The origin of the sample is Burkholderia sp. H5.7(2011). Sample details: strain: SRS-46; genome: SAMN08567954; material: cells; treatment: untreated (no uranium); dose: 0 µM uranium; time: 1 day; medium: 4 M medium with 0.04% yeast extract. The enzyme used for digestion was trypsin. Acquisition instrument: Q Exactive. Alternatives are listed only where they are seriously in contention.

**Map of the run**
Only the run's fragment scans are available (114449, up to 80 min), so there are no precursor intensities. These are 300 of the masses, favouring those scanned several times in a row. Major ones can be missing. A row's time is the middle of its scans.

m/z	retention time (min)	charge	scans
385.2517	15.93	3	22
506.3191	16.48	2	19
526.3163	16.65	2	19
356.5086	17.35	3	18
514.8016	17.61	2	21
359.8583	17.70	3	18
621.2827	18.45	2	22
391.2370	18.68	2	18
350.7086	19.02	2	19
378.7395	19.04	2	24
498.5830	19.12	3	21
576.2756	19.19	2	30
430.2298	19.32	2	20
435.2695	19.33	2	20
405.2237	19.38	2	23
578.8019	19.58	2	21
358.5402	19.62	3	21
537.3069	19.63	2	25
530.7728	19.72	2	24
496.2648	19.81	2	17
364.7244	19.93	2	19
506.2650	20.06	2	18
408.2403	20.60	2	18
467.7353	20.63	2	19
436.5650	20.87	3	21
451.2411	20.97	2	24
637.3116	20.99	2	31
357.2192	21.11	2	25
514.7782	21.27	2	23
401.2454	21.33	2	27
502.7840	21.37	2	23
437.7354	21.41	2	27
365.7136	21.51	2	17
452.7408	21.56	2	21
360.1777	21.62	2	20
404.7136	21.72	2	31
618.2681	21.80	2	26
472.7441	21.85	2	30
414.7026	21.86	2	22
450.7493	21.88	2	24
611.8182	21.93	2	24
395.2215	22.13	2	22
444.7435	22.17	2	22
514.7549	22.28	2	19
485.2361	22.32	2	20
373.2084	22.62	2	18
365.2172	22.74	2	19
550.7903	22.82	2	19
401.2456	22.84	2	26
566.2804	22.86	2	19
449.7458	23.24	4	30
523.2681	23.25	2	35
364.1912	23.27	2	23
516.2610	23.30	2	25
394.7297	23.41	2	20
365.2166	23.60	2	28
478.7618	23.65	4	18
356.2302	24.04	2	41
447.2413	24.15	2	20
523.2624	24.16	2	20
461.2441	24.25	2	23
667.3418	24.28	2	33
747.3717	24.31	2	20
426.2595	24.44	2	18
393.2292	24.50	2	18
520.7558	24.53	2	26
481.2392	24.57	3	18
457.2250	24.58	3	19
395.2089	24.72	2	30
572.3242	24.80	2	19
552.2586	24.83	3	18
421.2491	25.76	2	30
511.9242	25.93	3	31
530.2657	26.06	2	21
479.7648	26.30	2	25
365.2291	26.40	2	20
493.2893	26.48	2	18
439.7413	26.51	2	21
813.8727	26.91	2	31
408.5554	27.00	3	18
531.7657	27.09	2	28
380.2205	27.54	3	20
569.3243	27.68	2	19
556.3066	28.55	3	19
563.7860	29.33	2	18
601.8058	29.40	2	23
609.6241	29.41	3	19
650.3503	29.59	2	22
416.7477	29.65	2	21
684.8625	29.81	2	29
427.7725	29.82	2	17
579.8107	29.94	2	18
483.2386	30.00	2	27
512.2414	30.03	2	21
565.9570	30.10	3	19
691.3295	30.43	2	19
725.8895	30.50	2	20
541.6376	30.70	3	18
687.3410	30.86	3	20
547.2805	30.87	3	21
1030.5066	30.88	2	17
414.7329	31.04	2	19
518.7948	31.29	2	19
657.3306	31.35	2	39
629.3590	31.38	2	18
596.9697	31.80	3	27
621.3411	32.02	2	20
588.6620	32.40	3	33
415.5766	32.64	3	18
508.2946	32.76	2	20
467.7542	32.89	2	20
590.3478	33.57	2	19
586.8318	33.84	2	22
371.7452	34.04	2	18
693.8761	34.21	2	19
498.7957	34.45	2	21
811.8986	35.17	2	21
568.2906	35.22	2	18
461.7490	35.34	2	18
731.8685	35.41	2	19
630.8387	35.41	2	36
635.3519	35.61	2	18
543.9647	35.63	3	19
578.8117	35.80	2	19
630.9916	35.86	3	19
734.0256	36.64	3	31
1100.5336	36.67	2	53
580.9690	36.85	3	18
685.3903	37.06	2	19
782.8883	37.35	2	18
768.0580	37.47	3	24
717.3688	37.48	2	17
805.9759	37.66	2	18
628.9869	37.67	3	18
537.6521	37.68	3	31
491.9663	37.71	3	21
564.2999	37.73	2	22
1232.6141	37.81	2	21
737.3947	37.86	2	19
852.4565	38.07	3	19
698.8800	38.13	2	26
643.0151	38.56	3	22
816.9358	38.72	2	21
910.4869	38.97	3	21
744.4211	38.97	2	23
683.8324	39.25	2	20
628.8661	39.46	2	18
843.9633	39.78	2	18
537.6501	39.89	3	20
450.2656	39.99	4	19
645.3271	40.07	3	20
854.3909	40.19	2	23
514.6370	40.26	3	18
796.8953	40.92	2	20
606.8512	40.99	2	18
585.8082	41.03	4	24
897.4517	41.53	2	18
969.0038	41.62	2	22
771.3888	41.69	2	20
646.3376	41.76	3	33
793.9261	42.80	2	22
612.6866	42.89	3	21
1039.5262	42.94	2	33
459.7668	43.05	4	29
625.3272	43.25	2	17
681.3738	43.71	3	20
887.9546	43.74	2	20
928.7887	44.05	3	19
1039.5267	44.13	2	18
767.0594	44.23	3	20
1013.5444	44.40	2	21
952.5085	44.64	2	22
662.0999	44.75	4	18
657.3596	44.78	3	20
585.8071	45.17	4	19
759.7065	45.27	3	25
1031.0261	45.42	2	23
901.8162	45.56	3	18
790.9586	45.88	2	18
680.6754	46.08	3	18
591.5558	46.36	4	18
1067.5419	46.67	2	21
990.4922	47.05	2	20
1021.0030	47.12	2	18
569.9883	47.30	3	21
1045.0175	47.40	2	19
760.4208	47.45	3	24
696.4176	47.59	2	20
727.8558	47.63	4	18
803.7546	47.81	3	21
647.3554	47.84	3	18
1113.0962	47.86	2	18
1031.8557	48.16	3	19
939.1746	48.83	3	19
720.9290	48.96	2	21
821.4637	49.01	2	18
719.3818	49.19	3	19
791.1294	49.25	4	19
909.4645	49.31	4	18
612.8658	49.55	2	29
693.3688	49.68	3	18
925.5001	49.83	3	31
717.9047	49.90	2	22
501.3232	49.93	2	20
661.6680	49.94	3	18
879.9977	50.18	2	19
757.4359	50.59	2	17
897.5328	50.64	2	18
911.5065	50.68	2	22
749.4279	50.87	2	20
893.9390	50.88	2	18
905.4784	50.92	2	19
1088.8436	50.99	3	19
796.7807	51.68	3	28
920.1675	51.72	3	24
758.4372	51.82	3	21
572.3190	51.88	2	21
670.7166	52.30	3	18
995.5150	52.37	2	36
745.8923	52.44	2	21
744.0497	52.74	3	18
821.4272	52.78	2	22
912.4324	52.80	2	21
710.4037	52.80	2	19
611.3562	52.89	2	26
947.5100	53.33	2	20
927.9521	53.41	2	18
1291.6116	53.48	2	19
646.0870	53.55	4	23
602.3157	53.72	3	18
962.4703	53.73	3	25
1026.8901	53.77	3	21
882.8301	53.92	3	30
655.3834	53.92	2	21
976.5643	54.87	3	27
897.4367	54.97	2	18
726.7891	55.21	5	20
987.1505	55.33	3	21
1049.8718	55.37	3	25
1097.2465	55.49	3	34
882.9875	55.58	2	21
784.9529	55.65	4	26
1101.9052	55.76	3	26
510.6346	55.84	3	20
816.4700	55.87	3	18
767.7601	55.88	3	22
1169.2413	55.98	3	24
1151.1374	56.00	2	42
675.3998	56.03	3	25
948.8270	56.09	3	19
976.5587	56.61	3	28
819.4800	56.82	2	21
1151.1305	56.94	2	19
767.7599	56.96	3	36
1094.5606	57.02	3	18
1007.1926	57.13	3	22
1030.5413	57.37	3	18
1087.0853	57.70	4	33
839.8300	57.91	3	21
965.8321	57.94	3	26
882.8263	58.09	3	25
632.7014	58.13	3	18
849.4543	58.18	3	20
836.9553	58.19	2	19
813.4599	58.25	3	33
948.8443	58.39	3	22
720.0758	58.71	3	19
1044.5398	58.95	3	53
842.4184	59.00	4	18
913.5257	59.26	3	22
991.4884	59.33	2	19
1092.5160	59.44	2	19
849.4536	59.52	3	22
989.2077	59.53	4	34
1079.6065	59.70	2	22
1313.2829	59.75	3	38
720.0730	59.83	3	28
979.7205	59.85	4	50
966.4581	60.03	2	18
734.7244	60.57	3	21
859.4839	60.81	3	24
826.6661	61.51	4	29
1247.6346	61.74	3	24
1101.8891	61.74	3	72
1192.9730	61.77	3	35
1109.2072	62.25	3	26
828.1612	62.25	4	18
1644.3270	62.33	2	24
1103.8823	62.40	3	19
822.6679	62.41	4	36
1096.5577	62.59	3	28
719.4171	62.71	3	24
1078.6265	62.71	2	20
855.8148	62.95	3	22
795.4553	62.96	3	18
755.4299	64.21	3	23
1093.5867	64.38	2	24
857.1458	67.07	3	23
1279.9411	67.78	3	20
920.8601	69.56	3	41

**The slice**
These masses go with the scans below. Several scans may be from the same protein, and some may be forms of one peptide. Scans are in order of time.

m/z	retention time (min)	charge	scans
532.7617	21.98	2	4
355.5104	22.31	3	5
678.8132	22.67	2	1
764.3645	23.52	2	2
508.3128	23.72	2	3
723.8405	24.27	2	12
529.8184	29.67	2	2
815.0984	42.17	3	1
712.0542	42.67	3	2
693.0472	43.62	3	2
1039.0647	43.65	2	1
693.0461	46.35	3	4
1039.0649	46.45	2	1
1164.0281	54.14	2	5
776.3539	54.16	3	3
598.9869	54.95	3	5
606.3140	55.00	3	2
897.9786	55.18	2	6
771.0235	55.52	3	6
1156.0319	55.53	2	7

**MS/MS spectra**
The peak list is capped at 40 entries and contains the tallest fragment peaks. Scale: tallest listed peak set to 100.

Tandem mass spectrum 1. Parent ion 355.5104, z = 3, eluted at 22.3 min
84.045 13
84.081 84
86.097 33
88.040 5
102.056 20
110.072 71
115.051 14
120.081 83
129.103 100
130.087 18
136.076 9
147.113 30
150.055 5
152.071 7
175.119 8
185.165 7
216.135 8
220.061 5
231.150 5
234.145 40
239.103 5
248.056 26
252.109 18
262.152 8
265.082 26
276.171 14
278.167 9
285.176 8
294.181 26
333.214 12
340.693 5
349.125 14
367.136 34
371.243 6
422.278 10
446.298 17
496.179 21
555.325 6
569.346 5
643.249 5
ID: HNDEFKFK (secure, 99%)
From: Chemical-damaging agent resistance protein C (WT26_20705, A0A1B4PX00, Burkholderia cepacia)
Fragment matches:
* 84.05 = imm E-H2O
* 84.08 = imm K-NH3
* 88.04 = imm D
* 102.06 = imm E
* 110.07 = imm H
* 120.08 = imm F
* 129.10 = y1-H2O
* 130.09 = y1-NH3
* 147.11 = y1
* 252.11 = b2
* 276.17 = y2-H2O
* 285.18 = y4++
* 294.18 = y2
* 340.69 = y5-H2O++
* 349.13 = b3-H2O
* 367.14 = b3
* 422.28 = y3
* 496.18 = b4
* 569.35 = y4
* 643.25 = b5

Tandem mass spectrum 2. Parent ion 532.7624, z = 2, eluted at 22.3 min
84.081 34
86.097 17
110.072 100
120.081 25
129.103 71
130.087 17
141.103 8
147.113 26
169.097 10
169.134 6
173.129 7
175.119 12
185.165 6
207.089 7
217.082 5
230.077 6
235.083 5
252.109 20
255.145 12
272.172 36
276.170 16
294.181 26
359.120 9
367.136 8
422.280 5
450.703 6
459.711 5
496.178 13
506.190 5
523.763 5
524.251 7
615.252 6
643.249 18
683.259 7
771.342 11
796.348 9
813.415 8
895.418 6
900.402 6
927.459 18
Same neutral mass as scan 1, in a different charge state and at about the same time. Recurring here: scan 1's b2, b3, b4, b5, y1, y2 and y3.
ID: HNDEFKFK (secure, 99%)
From: Chemical-damaging agent resistance protein C (WT26_20705, A0A1B4PX00, Burkholderia cepacia)
Fragment matches:
* 84.08 = imm K-NH3
* 110.07 = imm H
* 120.08 = imm F
* 129.10 = y1-H2O
* 130.09 = y1-NH3
* 147.11 = y1
* 230.08 = int ND
* 235.08 = b2-NH3
* 252.11 = b2
* 276.17 = y2-H2O
* 294.18 = y2
* 359.12 = int NDE
* 367.14 = b3
* 422.28 = y3
* 450.70 = b7-H2O++
* 459.71 = b7++
* 496.18 = b4
* 506.19 = int NDEF
* 524.25 = precursor-NH3++
* 615.25 = a5
* 643.25 = b5
* 771.34 = b6
* 813.42 = y6
* 900.40 = b7-H2O
* 927.46 = y7

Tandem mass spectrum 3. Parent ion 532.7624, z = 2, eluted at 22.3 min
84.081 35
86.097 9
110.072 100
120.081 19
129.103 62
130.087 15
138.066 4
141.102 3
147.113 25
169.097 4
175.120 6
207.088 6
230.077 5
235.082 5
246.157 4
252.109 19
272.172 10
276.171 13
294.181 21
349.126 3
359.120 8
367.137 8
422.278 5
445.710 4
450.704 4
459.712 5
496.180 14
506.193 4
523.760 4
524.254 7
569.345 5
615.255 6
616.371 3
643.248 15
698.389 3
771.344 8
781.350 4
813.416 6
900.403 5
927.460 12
Same precursor as scan 2 and at about the same time. The peaks in common include that scan's b5, b6, b7++, y1, y2, y3, y6 and y7.
ID: HNDEFKFK (secure, 99%)
From: Chemical-damaging agent resistance protein C (WT26_20705, A0A1B4PX00, Burkholderia cepacia)
Fragment matches:
* 84.08 = imm K-NH3
* 110.07 = imm H
* 120.08 = imm F
* 129.10 = y1-H2O
* 130.09 = y1-NH3
* 147.11 = y1
* 230.08 = int ND
* 235.08 = b2-NH3
* 252.11 = b2
* 276.17 = y2-H2O
* 294.18 = y2
* 349.13 = b3-H2O
* 359.12 = int NDE
* 367.14 = b3
* 422.28 = y3
* 450.70 = b7-H2O++
* 459.71 = b7++
* 496.18 = b4
* 506.19 = int NDEF
* 523.76 = precursor-H2O++
* 524.25 = precursor-NH3++
* 569.35 = y4
* 615.26 = a5
* 643.25 = b5
* 698.39 = y5
* 771.34 = b6
* 813.42 = y6
* 900.40 = b7-H2O
* 927.46 = y7

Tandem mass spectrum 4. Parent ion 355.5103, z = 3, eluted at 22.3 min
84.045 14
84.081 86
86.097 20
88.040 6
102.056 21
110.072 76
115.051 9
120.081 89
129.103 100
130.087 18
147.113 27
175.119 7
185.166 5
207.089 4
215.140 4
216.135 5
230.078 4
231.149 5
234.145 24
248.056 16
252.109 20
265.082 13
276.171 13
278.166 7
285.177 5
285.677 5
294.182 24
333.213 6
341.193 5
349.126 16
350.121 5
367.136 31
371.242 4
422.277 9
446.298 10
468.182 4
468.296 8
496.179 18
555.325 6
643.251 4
The same precursor as scan 1 and at about the same time. The peaks in common include scan 1's b2, b3, b4, b5, y1, y2, y3 and y4++.
ID: HNDEFKFK (secure, 99%)
From: Chemical-damaging agent resistance protein C (WT26_20705, A0A1B4PX00, Burkholderia cepacia)
Fragment matches:
* 84.05 = imm E-H2O
* 84.08 = imm K-NH3
* 88.04 = imm D
* 102.06 = imm E
* 110.07 = imm H
* 120.08 = imm F
* 129.10 = y1-H2O
* 130.09 = y1-NH3
* 147.11 = y1
* 230.08 = int ND
* 252.11 = b2
* 276.17 = y2-H2O
* 285.18 = y4++
* 294.18 = y2
* 349.13 = b3-H2O
* 367.14 = b3
* 422.28 = y3
* 468.18 = a4
* 496.18 = b4
* 643.25 = b5

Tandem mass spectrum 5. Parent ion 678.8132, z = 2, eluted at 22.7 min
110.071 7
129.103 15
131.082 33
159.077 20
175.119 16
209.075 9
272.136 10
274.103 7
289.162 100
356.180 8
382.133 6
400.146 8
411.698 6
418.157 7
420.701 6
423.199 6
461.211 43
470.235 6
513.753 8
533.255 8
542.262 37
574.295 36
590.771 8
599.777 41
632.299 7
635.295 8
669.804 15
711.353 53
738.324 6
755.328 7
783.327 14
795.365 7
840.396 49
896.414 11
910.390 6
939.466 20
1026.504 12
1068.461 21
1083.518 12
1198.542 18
ID: SADGSVEHLGDNR (secure, 99%)
From: Chemical-damaging agent resistance protein C (WT26_20705, A0A1B4PX00, Burkholderia cepacia)
Fragment matches:
* 110.07 = imm H
* 131.08 = a2
* 159.08 = b2
* 175.12 = y1
* 272.14 = y2-NH3
* 274.10 = b3
* 289.16 = y2
* 356.18 = y6++
* 400.15 = b5-H2O
* 411.70 = y7-H2O++
* 418.16 = b5
* 420.70 = y7++
* 423.20 = int HLGD
* 461.21 = y4
* 470.24 = y8++
* 513.75 = y9++
* 533.26 = y10-H2O++
* 542.26 = y10++
* 574.30 = y5
* 590.77 = y11-H2O++
* 599.78 = y11++
* 635.30 = y12++
* 669.80 = precursor-H2O++
* 711.35 = y6
* 755.33 = a8
* 783.33 = b8
* 840.40 = y7
* 896.41 = b9
* 939.47 = y8
* 1026.50 = y9
* 1068.46 = b11
* 1083.52 = y10
* 1198.54 = y11

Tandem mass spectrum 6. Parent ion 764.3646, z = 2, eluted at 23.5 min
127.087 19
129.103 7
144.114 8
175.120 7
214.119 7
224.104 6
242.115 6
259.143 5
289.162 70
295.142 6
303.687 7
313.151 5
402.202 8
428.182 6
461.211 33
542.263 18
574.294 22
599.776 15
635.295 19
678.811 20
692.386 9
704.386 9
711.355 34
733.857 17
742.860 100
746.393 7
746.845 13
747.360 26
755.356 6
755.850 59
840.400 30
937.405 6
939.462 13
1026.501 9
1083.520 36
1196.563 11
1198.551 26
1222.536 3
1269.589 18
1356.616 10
Compared with scan 5, this peptide measures about 171.10 Da heavier. The peaks in common include that scan's y7, y8, y9, y10, y10++, y11, y11++ and y12++.
ID: [Carbamyl]-KSADGSVEHLGDNR (uncertain, 55%); or K[Carbamyl]SADGSVEHLGDNR (outside chance, 30%)
The fragments leave the site open.
From: Chemical-damaging agent resistance protein C (WT26_20705, A0A1B4PX00, Burkholderia cepacia)
Fragment matches (first sequence):
* 144.11 = a1
* 175.12 = y1
* 242.12 = b2-NH3
* 259.14 = b2
* 289.16 = y2
* 313.15 = b3-NH3
* 428.18 = b4-NH3
* 461.21 = y4
* 542.26 = y10++
* 574.29 = y5
* 599.78 = y11++
* 635.30 = y12++
* 678.81 = y13++
* 711.36 = y6
* 755.36 = precursor-H2O++
* 755.85 = precursor-NH3++
* 840.40 = y7
* 937.41 = b9-NH3
* 939.46 = y8
* 1026.50 = y9
* 1083.52 = y10
* 1198.55 = y11
* 1222.54 = b12-NH3
* 1269.59 = y12
* 1356.62 = y13

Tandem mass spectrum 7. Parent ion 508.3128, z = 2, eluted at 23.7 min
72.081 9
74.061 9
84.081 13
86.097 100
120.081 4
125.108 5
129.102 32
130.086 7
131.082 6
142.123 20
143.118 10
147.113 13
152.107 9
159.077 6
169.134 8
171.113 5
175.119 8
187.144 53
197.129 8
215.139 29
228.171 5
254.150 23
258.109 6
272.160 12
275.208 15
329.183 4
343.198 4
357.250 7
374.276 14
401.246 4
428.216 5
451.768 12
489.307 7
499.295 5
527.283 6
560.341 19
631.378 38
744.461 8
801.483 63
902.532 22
ID: LTGLAADVKK (secure, 99%)
From: Chemical-damaging agent resistance protein C (WT26_20705, A0A1B4PX00, Burkholderia cepacia)
Fragment matches:
* 72.08 = imm V
* 74.06 = imm T
* 84.08 = imm K-NH3
* 86.10 = imm L/I
* 129.10 = y1-H2O
* 130.09 = y1-NH3
* 131.08 = int TG-CO
* 143.12 = int GL-CO
* 147.11 = y1
* 159.08 = int TG
* 171.11 = int GL
* 187.14 = a2
* 197.13 = b2-H2O
* 215.14 = b2
* 228.17 = int VK
* 254.15 = b3-H2O
* 258.11 = int AAD
* 272.16 = b3
* 275.21 = y2
* 343.20 = int DVK
* 357.25 = y3-NH3
* 374.28 = y3
* 401.25 = y8++
* 451.77 = y9++
* 489.31 = y4
* 560.34 = y5
* 631.38 = y6
* 744.46 = y7
* 801.48 = y8
* 902.53 = y9

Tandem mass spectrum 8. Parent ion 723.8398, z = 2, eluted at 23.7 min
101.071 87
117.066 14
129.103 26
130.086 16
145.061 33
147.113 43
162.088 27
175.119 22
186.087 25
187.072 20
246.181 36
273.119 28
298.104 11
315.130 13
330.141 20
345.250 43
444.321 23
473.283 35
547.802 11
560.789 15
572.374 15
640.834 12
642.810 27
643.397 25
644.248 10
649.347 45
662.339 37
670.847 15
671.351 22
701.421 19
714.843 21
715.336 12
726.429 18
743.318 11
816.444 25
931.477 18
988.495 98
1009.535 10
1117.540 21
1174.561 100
ID: SGQGEGDDEQVVVK (secure, 99%)
From: Chemical-damaging agent resistance protein C (WT26_20705, A0A1B4PX00, Burkholderia cepacia)
Fragment matches:
* 101.07 = imm Q
* 117.07 = a2
* 129.10 = y1-H2O
* 130.09 = y1-NH3
* 145.06 = b2
* 147.11 = y1
* 186.09 = int GQ
* 187.07 = int GE
* 246.18 = y2
* 273.12 = b3
* 315.13 = int QGE
* 330.14 = b4
* 345.25 = y3
* 444.32 = y4
* 572.37 = y5
* 642.81 = y12-H2O++
* 701.42 = y6
* 816.44 = y7
* 931.48 = y8
* 988.50 = y9
* 1117.54 = y10
* 1174.56 = y11

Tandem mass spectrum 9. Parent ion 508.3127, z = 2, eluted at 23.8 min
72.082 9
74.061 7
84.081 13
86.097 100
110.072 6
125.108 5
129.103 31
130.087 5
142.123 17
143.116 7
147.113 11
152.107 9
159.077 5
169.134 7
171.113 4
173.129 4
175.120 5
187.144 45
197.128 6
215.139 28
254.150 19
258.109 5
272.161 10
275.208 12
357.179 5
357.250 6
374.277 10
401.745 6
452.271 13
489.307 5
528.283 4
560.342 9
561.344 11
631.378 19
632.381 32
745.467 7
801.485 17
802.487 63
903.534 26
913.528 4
The same precursor as scan 7 and at about the same time. Shared peaks include scan 7's b3, y1, y2, y3, y4, y5, y6 and y8.
ID: LTGLAADVKK (secure, 99%)
From: Chemical-damaging agent resistance protein C (WT26_20705, A0A1B4PX00, Burkholderia cepacia)
Fragment matches:
* 72.08 = imm V
* 74.06 = imm T
* 84.08 = imm K-NH3
* 86.10 = imm L/I
* 129.10 = y1-H2O
* 130.09 = y1-NH3
* 143.12 = int GL-CO
* 147.11 = y1
* 159.08 = int TG
* 171.11 = int GL
* 187.14 = a2
* 197.13 = b2-H2O
* 215.14 = b2
* 254.15 = b3-H2O
* 258.11 = int AAD
* 272.16 = b3
* 275.21 = y2
* 357.18 = int AADV
* 357.25 = y3-NH3
* 374.28 = y3
* 489.31 = y4
* 560.34 = y5
* 631.38 = y6
* 801.49 = y8

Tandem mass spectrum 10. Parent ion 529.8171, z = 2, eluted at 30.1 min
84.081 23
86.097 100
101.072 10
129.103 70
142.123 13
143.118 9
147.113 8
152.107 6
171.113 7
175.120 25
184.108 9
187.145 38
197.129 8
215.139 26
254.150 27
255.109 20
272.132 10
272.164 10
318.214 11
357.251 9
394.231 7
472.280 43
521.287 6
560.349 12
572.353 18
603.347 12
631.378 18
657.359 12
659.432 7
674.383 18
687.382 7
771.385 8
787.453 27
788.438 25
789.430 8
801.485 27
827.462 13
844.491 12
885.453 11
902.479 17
Relative to scan 7, the neutral mass is about 43.01 Da heavier. Recurring here: that scan's b2, b3 and y1. Shifted by that mass: that scan's y2 to 318.21, y5 to 603.35, y6 to 674.38, y8 to 844.49.
ID: LTGLAADVK[Carbamyl]K (probable, 90%)
From: Chemical-damaging agent resistance protein C (WT26_20705, A0A1B4PX00, Burkholderia cepacia)
Fragment matches:
* 84.08 = imm K-NH3
* 86.10 = imm L/I
* 129.10 = y1-H2O
* 143.12 = int GL-CO
* 147.11 = y1
* 171.11 = int GL
* 187.15 = a2
* 197.13 = b2-H2O
* 215.14 = b2
* 254.15 = b3-H2O
* 272.16 = b3
* 318.21 = y2
* 603.35 = y5
* 657.36 = y6-NH3
* 674.38 = y6
* 827.46 = y8-NH3
* 844.49 = y8

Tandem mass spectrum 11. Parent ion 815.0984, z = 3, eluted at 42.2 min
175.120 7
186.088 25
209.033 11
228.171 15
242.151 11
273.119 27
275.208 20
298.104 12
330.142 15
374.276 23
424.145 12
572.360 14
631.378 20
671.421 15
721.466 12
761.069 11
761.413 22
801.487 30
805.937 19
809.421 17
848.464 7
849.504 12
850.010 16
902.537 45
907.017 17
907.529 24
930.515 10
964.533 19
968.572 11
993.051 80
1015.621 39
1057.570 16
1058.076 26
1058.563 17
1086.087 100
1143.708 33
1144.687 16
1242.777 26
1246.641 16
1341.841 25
Relative to scan 8, this peptide measures about 996.61 Da heavier. Recurring here: that scan's b3 and b4. Moved by the same mass: scan 8's y1 to 1143.71 (y11 here), y2 to 1242.78 (y12 here), y3 to 1341.84 (y13 here).
ID: SGQGEGDDEQVVVKLTGLAADVKK (secure, 99%)
From: Chemical-damaging agent resistance protein C (WT26_20705, A0A1B4PX00, Burkholderia cepacia)
Fragment matches:
* 186.09 = int GQ
* 228.17 = int VK
* 242.15 = int GLA
* 273.12 = b3
* 275.21 = y2
* 330.14 = b4
* 374.28 = y3
* 572.36 = y11++
* 631.38 = y6
* 671.42 = y13++
* 801.49 = y8
* 809.42 = precursor-NH3+++
* 849.50 = y16++
* 850.01 = y16++ M+1
* 902.54 = y9
* 907.02 = y17++
* 964.53 = y18++
* 993.05 = y19++
* 1015.62 = y10
* 1057.57 = y20++
* 1058.08 = y20++ M+1
* 1086.09 = y21++
* 1143.71 = y11
* 1242.78 = y12
* 1341.84 = y13

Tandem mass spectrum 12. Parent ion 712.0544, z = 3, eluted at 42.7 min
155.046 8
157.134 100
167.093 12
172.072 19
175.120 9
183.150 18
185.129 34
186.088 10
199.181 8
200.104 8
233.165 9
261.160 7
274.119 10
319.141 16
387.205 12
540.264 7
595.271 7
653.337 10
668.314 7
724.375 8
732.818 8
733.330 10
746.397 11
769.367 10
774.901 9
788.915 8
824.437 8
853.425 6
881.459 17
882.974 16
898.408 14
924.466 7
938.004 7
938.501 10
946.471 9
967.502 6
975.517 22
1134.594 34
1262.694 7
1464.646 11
ID: AIGQGFAGGLKPLAEAH[Carbamidomethyl]GVNIG (outside chance, 35%)
From: Chemical-damaging agent resistance protein C (WT26_20705, A0A1B4PX00, Burkholderia cepacia), if the peptide is right
Fragment matches:
* 157.13 = a2
* 185.13 = b2
* 186.09 = int GQ
* 653.34 = y6
* 724.38 = y7
* 853.43 = y8
* 882.97 = y18++
* 924.47 = y9
* 938.00 = y19-H2O++
* 938.50 = y19-NH3++
* 975.52 = y20++
* 1134.59 = y11
* 1262.69 = y12

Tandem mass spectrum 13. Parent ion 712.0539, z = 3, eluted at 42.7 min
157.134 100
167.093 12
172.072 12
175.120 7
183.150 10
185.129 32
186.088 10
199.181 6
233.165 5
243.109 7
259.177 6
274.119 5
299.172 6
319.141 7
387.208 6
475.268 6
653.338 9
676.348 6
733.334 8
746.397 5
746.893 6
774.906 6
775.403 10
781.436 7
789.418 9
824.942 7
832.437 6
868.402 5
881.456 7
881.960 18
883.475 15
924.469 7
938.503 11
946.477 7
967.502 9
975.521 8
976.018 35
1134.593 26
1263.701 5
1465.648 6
ID: AIGQGFAGGLKPLAEAH[Carbamidomethyl]GVNIG (outside chance, 35%)
From: Chemical-damaging agent resistance protein C (WT26_20705, A0A1B4PX00, Burkholderia cepacia), if the peptide is right
Fragment matches:
* 157.13 = a2
* 185.13 = b2
* 186.09 = int GQ
* 243.11 = int GQG
* 299.17 = int IGQ
* 653.34 = y6
* 676.35 = int PLAEAH[Carbamidomethyl]
* 975.52 = y20++
* 1134.59 = y11

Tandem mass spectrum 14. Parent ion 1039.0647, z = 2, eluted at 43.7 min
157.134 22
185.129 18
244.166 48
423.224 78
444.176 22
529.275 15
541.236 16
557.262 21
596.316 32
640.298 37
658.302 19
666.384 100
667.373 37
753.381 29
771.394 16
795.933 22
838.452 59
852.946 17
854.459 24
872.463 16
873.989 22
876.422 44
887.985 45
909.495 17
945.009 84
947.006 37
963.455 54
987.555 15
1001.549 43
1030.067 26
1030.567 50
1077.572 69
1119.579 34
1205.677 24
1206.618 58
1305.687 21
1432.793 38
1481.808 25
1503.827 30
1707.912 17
ID: AIGQGFAGGLKPLAEAHGVNIG (secure, 99%)
From: Chemical-damaging agent resistance protein C (WT26_20705, A0A1B4PX00, Burkholderia cepacia)
Fragment matches:
* 157.13 = a2
* 185.13 = b2
* 596.32 = y6
* 838.45 = b18++
* 854.46 = y18++
* 872.46 = b10
* 887.99 = b19++
* 909.50 = y19-H2O++
* 945.01 = b20++
* 947.01 = y20++
* 1001.55 = b21++
* 1030.07 = precursor-H2O++
* 1030.57 = precursor-H2O++ M+1
* 1077.57 = y11
* 1205.68 = y12
* 1432.79 = y15
* 1481.81 = b16
* 1503.83 = y16
* 1707.91 = y18

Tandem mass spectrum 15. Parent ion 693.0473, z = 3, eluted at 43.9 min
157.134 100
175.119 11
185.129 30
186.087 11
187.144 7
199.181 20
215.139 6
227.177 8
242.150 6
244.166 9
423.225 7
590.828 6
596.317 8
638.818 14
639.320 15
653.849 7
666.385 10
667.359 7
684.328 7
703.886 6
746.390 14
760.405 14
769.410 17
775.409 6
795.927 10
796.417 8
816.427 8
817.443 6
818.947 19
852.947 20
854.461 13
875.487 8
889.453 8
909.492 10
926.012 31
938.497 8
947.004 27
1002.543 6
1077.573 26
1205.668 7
Same neutral mass as scan 14, in a different charge state and at about the same time. Shared peaks include scan 14's b2, y6, y11, y12, y18++ and y20++.
ID: AIGQGFAGGLKPLAEAHGVNIG (probable, 90%)
From: Chemical-damaging agent resistance protein C (WT26_20705, A0A1B4PX00, Burkholderia cepacia)
Fragment matches:
* 157.13 = a2
* 185.13 = b2
* 186.09 = int GQ
* 242.15 = b3
* 596.32 = y6
* 667.36 = y7
* 817.44 = y17-NH3++
* 854.46 = y18++
* 909.49 = y19-H2O++
* 938.50 = y20-NH3++
* 947.00 = y20++
* 1077.57 = y11
* 1205.67 = y12

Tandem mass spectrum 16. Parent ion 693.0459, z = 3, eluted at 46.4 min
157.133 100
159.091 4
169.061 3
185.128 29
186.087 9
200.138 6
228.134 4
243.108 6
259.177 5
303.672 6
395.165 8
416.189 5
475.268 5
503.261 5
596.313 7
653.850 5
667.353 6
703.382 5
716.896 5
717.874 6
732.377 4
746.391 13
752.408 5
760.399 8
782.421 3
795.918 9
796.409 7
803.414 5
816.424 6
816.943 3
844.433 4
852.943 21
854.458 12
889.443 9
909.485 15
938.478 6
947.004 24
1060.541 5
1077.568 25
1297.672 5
The same neutral mass as scan 14, in a different charge state, but 3 min later. Recurring here: scan 14's b2, y6, y11, y18++ and y20++.
ID: AIGQGFAGGLKPLAEAHGVNIG (probable, 90%)
From: Chemical-damaging agent resistance protein C (WT26_20705, A0A1B4PX00, Burkholderia cepacia)
Fragment matches:
* 157.13 = a2
* 185.13 = b2
* 186.09 = int GQ
* 200.14 = int NI-CO
* 228.13 = int NI
* 243.11 = int GQG
* 395.17 = int EAHG
* 596.31 = y6
* 667.35 = y7
* 716.90 = y15++
* 752.41 = y16++
* 816.94 = y17-H2O++
* 854.46 = y18++
* 909.49 = y19-H2O++
* 938.48 = y20-NH3++
* 947.00 = y20++
* 1060.54 = y11-NH3
* 1077.57 = y11

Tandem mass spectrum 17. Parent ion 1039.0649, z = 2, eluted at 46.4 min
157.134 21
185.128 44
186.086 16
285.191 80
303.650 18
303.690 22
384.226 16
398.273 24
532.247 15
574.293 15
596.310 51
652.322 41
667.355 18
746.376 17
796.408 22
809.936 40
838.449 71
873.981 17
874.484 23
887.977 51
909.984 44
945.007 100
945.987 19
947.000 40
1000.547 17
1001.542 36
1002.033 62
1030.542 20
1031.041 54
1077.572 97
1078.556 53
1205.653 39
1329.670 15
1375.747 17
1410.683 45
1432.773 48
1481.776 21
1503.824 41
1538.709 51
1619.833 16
The same precursor as scan 14, but 3 min later. The peaks in common include scan 14's b20++, b21++, y6, y11, y12, y15, y16 and y20++.
ID: AIGQGFAGGLKPLAEAHGVNIG (secure, 99%)
From: Chemical-damaging agent resistance protein C (WT26_20705, A0A1B4PX00, Burkholderia cepacia)
Fragment matches:
* 157.13 = a2
* 185.13 = b2
* 186.09 = int GQ
* 384.23 = y4-H2O
* 574.29 = b6
* 596.31 = y6
* 667.36 = y7
* 796.41 = y8
* 809.94 = b17++
* 838.45 = b18++
* 887.98 = b19++
* 909.98 = y19-NH3++
* 945.01 = b20++
* 947.00 = y20++
* 1000.55 = b11
* 1001.54 = b21++
* 1030.54 = precursor-NH3++
* 1077.57 = y11
* 1205.65 = y12
* 1375.75 = y14
* 1432.77 = y15
* 1503.82 = y16

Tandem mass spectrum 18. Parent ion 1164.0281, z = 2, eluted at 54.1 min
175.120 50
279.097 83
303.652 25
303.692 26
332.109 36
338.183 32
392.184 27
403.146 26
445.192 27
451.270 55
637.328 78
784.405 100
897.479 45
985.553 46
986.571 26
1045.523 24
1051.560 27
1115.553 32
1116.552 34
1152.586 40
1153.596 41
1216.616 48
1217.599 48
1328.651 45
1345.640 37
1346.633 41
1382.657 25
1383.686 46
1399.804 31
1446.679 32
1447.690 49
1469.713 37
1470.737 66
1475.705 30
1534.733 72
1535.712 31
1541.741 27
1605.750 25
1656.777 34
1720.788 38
ID: YDLSEDASTETAM[Oxidation]IFGELYR (secure, 99%)
From: Chemical-damaging agent resistance protein C (WT26_20705, A0A1B4PX00, Burkholderia cepacia)
Fragment matches:
* 175.12 = y1
* 279.10 = b2
* 332.11 = int SED
* 338.18 = y2
* 392.18 = b3
* 403.15 = int SEDA
* 445.19 = int DLSE
* 451.27 = y3
* 637.33 = y5
* 784.41 = y6
* 897.48 = y7
* 1051.56 = y9-CH4SO
* 1115.55 = y9
* 1116.55 = y9 M+1
* 1216.62 = y10
* 1345.64 = y11
* 1346.63 = y11 M+1
* 1446.68 = y12
* 1447.69 = y12 M+1

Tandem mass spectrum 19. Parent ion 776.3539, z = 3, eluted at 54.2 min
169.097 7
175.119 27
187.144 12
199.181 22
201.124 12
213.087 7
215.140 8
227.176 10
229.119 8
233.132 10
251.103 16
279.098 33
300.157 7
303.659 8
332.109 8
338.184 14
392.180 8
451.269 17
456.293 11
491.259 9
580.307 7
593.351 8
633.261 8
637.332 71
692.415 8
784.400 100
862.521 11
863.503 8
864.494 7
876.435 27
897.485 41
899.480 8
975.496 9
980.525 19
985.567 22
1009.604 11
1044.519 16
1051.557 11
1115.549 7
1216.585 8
Same neutral mass as scan 18, in a different charge state and at about the same time. The peaks in common include that scan's b3, y1, y2, y3, y5, y6, y7 and y9.
ID: YDLSEDASTETAM[Oxidation]IFGELYR (secure, 99%)
From: Chemical-damaging agent resistance protein C (WT26_20705, A0A1B4PX00, Burkholderia cepacia)
Fragment matches:
* 175.12 = y1
* 201.12 = int LS
* 229.12 = int DL
* 251.10 = a2
* 279.10 = b2
* 300.16 = int GEL
* 332.11 = int SED
* 338.18 = y2
* 392.18 = b3
* 451.27 = y3
* 580.31 = y4
* 637.33 = y5
* 784.40 = y6
* 897.49 = y7
* 980.53 = y8-CH4SO
* 1044.52 = y8
* 1051.56 = y9-CH4SO
* 1115.55 = y9
* 1216.59 = y10

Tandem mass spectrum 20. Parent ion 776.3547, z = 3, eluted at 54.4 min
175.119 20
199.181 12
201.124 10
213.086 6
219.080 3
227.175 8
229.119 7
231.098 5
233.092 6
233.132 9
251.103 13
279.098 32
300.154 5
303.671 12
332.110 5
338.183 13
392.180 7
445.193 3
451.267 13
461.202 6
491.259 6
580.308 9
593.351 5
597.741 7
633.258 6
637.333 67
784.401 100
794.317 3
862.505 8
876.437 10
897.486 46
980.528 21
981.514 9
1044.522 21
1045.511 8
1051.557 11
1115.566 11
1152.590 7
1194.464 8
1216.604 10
The same neutral mass as scan 18, at another charge and at about the same time. The peaks in common include that scan's y1, y2, y3, y5, y6, y7, y9 and y10.
ID: YDLSEDASTETAM[Oxidation]IFGELYR (secure, 99%)
From: Chemical-damaging agent resistance protein C (WT26_20705, A0A1B4PX00, Burkholderia cepacia)
Fragment matches:
* 175.12 = y1
* 201.12 = int LS
* 213.09 = int TE-H2O
* 219.08 = int AM[Oxidation]
* 229.12 = int DL
* 231.10 = int TE
* 251.10 = a2
* 279.10 = b2
* 300.15 = int GEL
* 332.11 = int SED
* 338.18 = y2
* 392.18 = b3
* 445.19 = int DLSE
* 451.27 = y3
* 461.20 = b4-H2O
* 580.31 = y4
* 637.33 = y5
* 784.40 = y6
* 794.32 = b7
* 897.49 = y7
* 980.53 = y8-CH4SO
* 1044.52 = y8
* 1051.56 = y9-CH4SO
* 1115.57 = y9
* 1216.60 = y10

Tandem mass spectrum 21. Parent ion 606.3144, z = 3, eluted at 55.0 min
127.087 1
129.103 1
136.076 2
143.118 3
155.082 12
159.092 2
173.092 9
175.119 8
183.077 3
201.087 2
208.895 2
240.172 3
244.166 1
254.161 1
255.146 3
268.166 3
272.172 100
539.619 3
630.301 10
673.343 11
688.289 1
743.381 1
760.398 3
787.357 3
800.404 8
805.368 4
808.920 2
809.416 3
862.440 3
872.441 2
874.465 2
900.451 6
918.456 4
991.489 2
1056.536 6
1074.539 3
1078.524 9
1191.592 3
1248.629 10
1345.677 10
ID: EAPGLSEVLVGLGWDPR and a sodium ion in place of a proton (+21.982 Da), position not fixed by the fragments (probable, 90%)
From: Chemical-damaging agent resistance protein C (WT26_20705, A0A1B4PX00, Burkholderia cepacia)
Fragment matches:
* 127.09 = int PG-CO
* 155.08 = int PG
* 159.09 = imm W
* 173.09 = a2
* 175.12 = y1
* 183.08 = b2-H2O
* 201.09 = b2
* 254.16 = y2-H2O
* 255.15 = y2-NH3
* 268.17 = int PGL
* 272.17 = y2
* 539.62 = y15+++
* 630.30 = y5
* 688.29 = b7-H2O
* 743.38 = y6
* 760.40 = y14++
* 787.36 = b8-H2O
* 800.40 = y7
* 805.37 = b8
* 808.92 = y15++
* 809.42 = y15++ M+1
* 900.45 = b9-H2O
* 918.46 = b9
* 1056.54 = b11-H2O
* 1074.54 = b11

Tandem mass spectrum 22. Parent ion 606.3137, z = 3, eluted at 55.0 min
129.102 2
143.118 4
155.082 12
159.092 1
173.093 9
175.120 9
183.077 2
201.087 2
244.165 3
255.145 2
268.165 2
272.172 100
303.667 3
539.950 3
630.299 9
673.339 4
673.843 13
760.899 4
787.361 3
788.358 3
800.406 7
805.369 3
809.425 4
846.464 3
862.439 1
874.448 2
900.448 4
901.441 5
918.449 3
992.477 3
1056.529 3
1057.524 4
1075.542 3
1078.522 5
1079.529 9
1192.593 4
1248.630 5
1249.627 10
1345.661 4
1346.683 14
ID: EAPGLSEVLVGLGWDPR, carrying a sodium ion in place of a proton (+21.982 Da) at an undetermined site (uncertain, 40%)
From: Chemical-damaging agent resistance protein C (WT26_20705, A0A1B4PX00, Burkholderia cepacia), if the peptide is right
Fragment matches:
* 155.08 = int PG
* 159.09 = imm W
* 173.09 = a2
* 175.12 = y1
* 183.08 = b2-H2O
* 201.09 = b2
* 255.15 = y2-NH3
* 268.17 = int PGL
* 272.17 = y2
* 630.30 = y5
* 787.36 = b8-H2O
* 800.41 = y7
* 805.37 = b8
* 900.45 = b9-H2O
* 918.45 = b9
* 1056.53 = b11-H2O

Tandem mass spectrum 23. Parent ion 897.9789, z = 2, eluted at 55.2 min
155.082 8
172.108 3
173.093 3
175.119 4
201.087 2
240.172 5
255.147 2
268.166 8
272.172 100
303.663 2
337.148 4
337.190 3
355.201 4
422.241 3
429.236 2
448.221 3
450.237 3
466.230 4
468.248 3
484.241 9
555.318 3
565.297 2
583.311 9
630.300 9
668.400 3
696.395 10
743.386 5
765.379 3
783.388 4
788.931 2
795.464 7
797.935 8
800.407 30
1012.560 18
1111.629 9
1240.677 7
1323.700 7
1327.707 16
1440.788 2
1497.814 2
Compared with scan 21, this peptide measures about 21.98 Da lighter. The peaks in common include that scan's b2, y1, y2, y5, y6 and y7. Shifted by that mass, divided by the ion's charge: that scan's b8 to 783.39, y15++ to 797.94.
ID: EAPGLSEVLVGLGWDPR (secure, 99%)
From: Chemical-damaging agent resistance protein C (WT26_20705, A0A1B4PX00, Burkholderia cepacia)
Fragment matches:
* 155.08 = int PG
* 173.09 = a2
* 175.12 = y1
* 201.09 = b2
* 255.15 = y2-NH3
* 268.17 = int PGL
* 272.17 = y2
* 337.15 = b4-H2O
* 355.20 = int PGLS
* 429.24 = int LSEV
* 450.24 = y8++
* 468.25 = b5
* 484.24 = int PGLSE
* 583.31 = int PGLSEV
* 630.30 = y5
* 743.39 = y6
* 765.38 = b8-H2O
* 783.39 = b8
* 788.93 = y15-H2O++
* 797.94 = y15++
* 800.41 = y7
* 1012.56 = y9
* 1111.63 = y10
* 1240.68 = y11
* 1327.71 = y12
* 1440.79 = y13
* 1497.81 = y14

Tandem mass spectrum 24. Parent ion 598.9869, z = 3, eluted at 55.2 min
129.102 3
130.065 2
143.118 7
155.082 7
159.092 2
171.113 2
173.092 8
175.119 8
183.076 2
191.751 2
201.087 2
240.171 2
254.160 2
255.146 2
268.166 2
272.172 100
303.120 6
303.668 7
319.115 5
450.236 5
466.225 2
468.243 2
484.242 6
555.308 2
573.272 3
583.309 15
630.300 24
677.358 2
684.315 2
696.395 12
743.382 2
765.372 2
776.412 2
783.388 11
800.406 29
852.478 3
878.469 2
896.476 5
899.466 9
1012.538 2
The same neutral mass as scan 23, at another charge and at about the same time. The peaks in common include scan 23's b8, y1, y2, y5, y6, y7, y8++ and y9.
ID: EAPGLSEVLVGLGWDPR (secure, 99%)
From: Chemical-damaging agent resistance protein C (WT26_20705, A0A1B4PX00, Burkholderia cepacia)
Fragment matches:
* 143.12 = int GL-CO
* 155.08 = int PG
* 159.09 = imm W
* 171.11 = int GL
* 173.09 = a2
* 175.12 = y1
* 183.08 = b2-H2O
* 201.09 = b2
* 254.16 = y2-H2O
* 255.15 = y2-NH3
* 268.17 = int PGL
* 272.17 = y2
* 450.24 = y8++
* 468.24 = b5
* 484.24 = int PGLSE
* 573.27 = y4
* 583.31 = int PGLSEV
* 630.30 = y5
* 684.32 = b7
* 743.38 = y6
* 765.37 = b8-H2O
* 783.39 = b8
* 800.41 = y7
* 878.47 = b9-H2O
* 896.48 = b9
* 899.47 = y8
* 1012.54 = y9

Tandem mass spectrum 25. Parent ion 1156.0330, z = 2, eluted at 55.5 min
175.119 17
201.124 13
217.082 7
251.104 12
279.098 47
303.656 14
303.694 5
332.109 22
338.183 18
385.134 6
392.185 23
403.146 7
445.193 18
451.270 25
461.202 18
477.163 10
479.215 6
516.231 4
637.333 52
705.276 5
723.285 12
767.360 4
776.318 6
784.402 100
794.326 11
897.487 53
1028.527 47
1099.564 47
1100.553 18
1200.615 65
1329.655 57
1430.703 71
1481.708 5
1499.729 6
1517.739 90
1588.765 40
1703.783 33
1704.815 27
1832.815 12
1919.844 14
Compared with scan 19, the neutral mass is about 15.99 Da lighter. Shared peaks include scan 19's b2, b3, y1, y2, y3, y5, y6 and y7. Shifted by that mass: scan 19's y8 to 1028.53, y9 to 1099.56, y10 to 1200.62.
ID: YDLSEDASTETAMIFGELYR (secure, 99%)
From: Chemical-damaging agent resistance protein C (WT26_20705, A0A1B4PX00, Burkholderia cepacia)
Fragment matches:
* 175.12 = y1
* 201.12 = int LS
* 217.08 = int SE
* 251.10 = a2
* 279.10 = b2
* 332.11 = int SED
* 338.18 = y2
* 392.19 = b3
* 403.15 = int SEDA
* 445.19 = int DLSE
* 451.27 = y3
* 461.20 = b4-H2O
* 479.22 = b4
* 637.33 = y5
* 705.28 = b6-H2O
* 723.29 = b6
* 776.32 = b7-H2O
* 784.40 = y6
* 794.33 = b7
* 897.49 = y7
* 1028.53 = y8
* 1099.56 = y9
* 1200.62 = y10
* 1329.66 = y11
* 1430.70 = y12
* 1499.73 = y13-H2O
* 1517.74 = y13
* 1588.77 = y14
* 1703.78 = y15

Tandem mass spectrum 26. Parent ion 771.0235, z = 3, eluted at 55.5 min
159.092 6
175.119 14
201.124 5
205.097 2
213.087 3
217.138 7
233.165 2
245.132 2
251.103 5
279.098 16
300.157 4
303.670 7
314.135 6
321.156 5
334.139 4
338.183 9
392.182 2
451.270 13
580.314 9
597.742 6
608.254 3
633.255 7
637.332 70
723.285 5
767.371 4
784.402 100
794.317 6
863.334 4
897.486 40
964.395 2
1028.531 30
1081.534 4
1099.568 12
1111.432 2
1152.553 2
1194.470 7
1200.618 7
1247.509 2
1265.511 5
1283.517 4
Same neutral mass as scan 25, at another charge and at about the same time. The peaks in common include that scan's y2, y3, y5, y6, y7, y8, y9 and y10.
ID: YDLSEDASTETAMIFGELYR (secure, 99%)
From: Chemical-damaging agent resistance protein C (WT26_20705, A0A1B4PX00, Burkholderia cepacia)
Fragment matches:
* 175.12 = y1
* 201.12 = int LS
* 205.10 = int FG
* 217.14 = int MI-CO
* 245.13 = int MI
* 251.10 = a2
* 279.10 = b2
* 300.16 = int GEL
* 321.16 = y2-NH3
* 334.14 = int FGE
* 338.18 = y2
* 392.18 = b3
* 451.27 = y3
* 580.31 = y4
* 608.25 = b5
* 637.33 = y5
* 723.29 = b6
* 767.37 = y6-NH3
* 784.40 = y6
* 794.32 = b7
* 863.33 = b8-H2O
* 897.49 = y7
* 964.40 = b9-H2O
* 1028.53 = y8
* 1081.53 = y9-H2O
* 1099.57 = y9
* 1111.43 = b10
* 1194.47 = b11-H2O
* 1200.62 = y10
* 1265.51 = b12-H2O
* 1283.52 = b12

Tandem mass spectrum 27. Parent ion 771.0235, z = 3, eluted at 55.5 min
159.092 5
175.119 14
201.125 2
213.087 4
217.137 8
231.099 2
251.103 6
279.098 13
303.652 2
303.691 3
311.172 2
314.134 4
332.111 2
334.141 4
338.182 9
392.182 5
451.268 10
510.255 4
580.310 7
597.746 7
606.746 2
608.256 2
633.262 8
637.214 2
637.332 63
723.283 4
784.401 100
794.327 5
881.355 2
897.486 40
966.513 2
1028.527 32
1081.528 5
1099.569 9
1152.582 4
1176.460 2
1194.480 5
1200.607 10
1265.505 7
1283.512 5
The same precursor as scan 26 and at about the same time. The peaks in common include that scan's y3, y4, y5, y6, y7, y8, y9 and y10.
ID: YDLSEDASTETAMIFGELYR (secure, 99%)
From: Chemical-damaging agent resistance protein C (WT26_20705, A0A1B4PX00, Burkholderia cepacia)
Fragment matches:
* 175.12 = y1
* 201.13 = int LS
* 213.09 = int TE-H2O
* 231.10 = int TE
* 251.10 = a2
* 279.10 = b2
* 332.11 = int SED
* 334.14 = int FGE
* 338.18 = y2
* 392.18 = b3
* 451.27 = y3
* 580.31 = y4
* 608.26 = b5
* 637.33 = y5
* 723.28 = b6
* 784.40 = y6
* 794.33 = b7
* 881.36 = b8
* 897.49 = y7
* 1028.53 = y8
* 1099.57 = y9
* 1194.48 = b11-H2O
* 1200.61 = y10
* 1265.51 = b12-H2O

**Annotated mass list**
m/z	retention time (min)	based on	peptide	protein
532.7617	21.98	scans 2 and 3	HNDEFKFK	Chemical-damaging agent resistance protein C (A0A1B4PX00)
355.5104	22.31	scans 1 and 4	HNDEFKFK	Chemical-damaging agent resistance protein C (A0A1B4PX00)
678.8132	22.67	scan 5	SADGSVEHLGDNR	Chemical-damaging agent resistance protein C (A0A1B4PX00)
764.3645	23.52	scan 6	[Carbamyl]-KSADGSVEHLGDNR (site uncertain)	Chemical-damaging agent resistance protein C (A0A1B4PX00)
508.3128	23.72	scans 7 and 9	LTGLAADVKK	Chemical-damaging agent resistance protein C (A0A1B4PX00)
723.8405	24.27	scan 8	SGQGEGDDEQVVVK	Chemical-damaging agent resistance protein C (A0A1B4PX00)
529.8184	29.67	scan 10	LTGLAADVK[Carbamyl]K	Chemical-damaging agent resistance protein C (A0A1B4PX00)
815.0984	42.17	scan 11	SGQGEGDDEQVVVKLTGLAADVKK	Chemical-damaging agent resistance protein C (A0A1B4PX00)
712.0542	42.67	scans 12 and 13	AIGQGFAGGLKPLAEAH[Carbamidomethyl]GVNIG (only a guess)	Chemical-damaging agent resistance protein C (A0A1B4PX00), if the peptide is right
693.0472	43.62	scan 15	AIGQGFAGGLKPLAEAHGVNIG	Chemical-damaging agent resistance protein C (A0A1B4PX00)
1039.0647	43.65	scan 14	AIGQGFAGGLKPLAEAHGVNIG	Chemical-damaging agent resistance protein C (A0A1B4PX00)
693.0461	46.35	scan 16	AIGQGFAGGLKPLAEAHGVNIG	Chemical-damaging agent resistance protein C (A0A1B4PX00)
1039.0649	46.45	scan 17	AIGQGFAGGLKPLAEAHGVNIG	Chemical-damaging agent resistance protein C (A0A1B4PX00)
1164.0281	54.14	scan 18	YDLSEDASTETAM[Oxidation]IFGELYR	Chemical-damaging agent resistance protein C (A0A1B4PX00)
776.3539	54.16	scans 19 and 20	YDLSEDASTETAM[Oxidation]IFGELYR	Chemical-damaging agent resistance protein C (A0A1B4PX00)
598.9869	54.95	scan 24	EAPGLSEVLVGLGWDPR	Chemical-damaging agent resistance protein C (A0A1B4PX00)
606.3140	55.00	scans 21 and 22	EAPGLSEVLVGLGWDPR plus a sodium ion in place of a proton (+21.982 Da), site not determined	Chemical-damaging agent resistance protein C (A0A1B4PX00)
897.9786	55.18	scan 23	EAPGLSEVLVGLGWDPR	Chemical-damaging agent resistance protein C (A0A1B4PX00)
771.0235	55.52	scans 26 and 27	YDLSEDASTETAMIFGELYR	Chemical-damaging agent resistance protein C (A0A1B4PX00)
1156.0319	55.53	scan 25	YDLSEDASTETAMIFGELYR	Chemical-damaging agent resistance protein C (A0A1B4PX00)

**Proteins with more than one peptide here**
- Scans 1, 2, 3, 4, 5, 6, 7, 8, 9, 10, 11, 14, 15, 16, 17, 18, 19, 20, 21, 23, 24, 25, 26 and 27: 9 peptides of Chemical-damaging agent resistance protein C (WT26_20705, A0A1B4PX00, Burkholderia cepacia). These scans cover residues 16-32, 67-104 and 143-192 of its 192 residues. Scans 12, 13 and 22 may belong here too.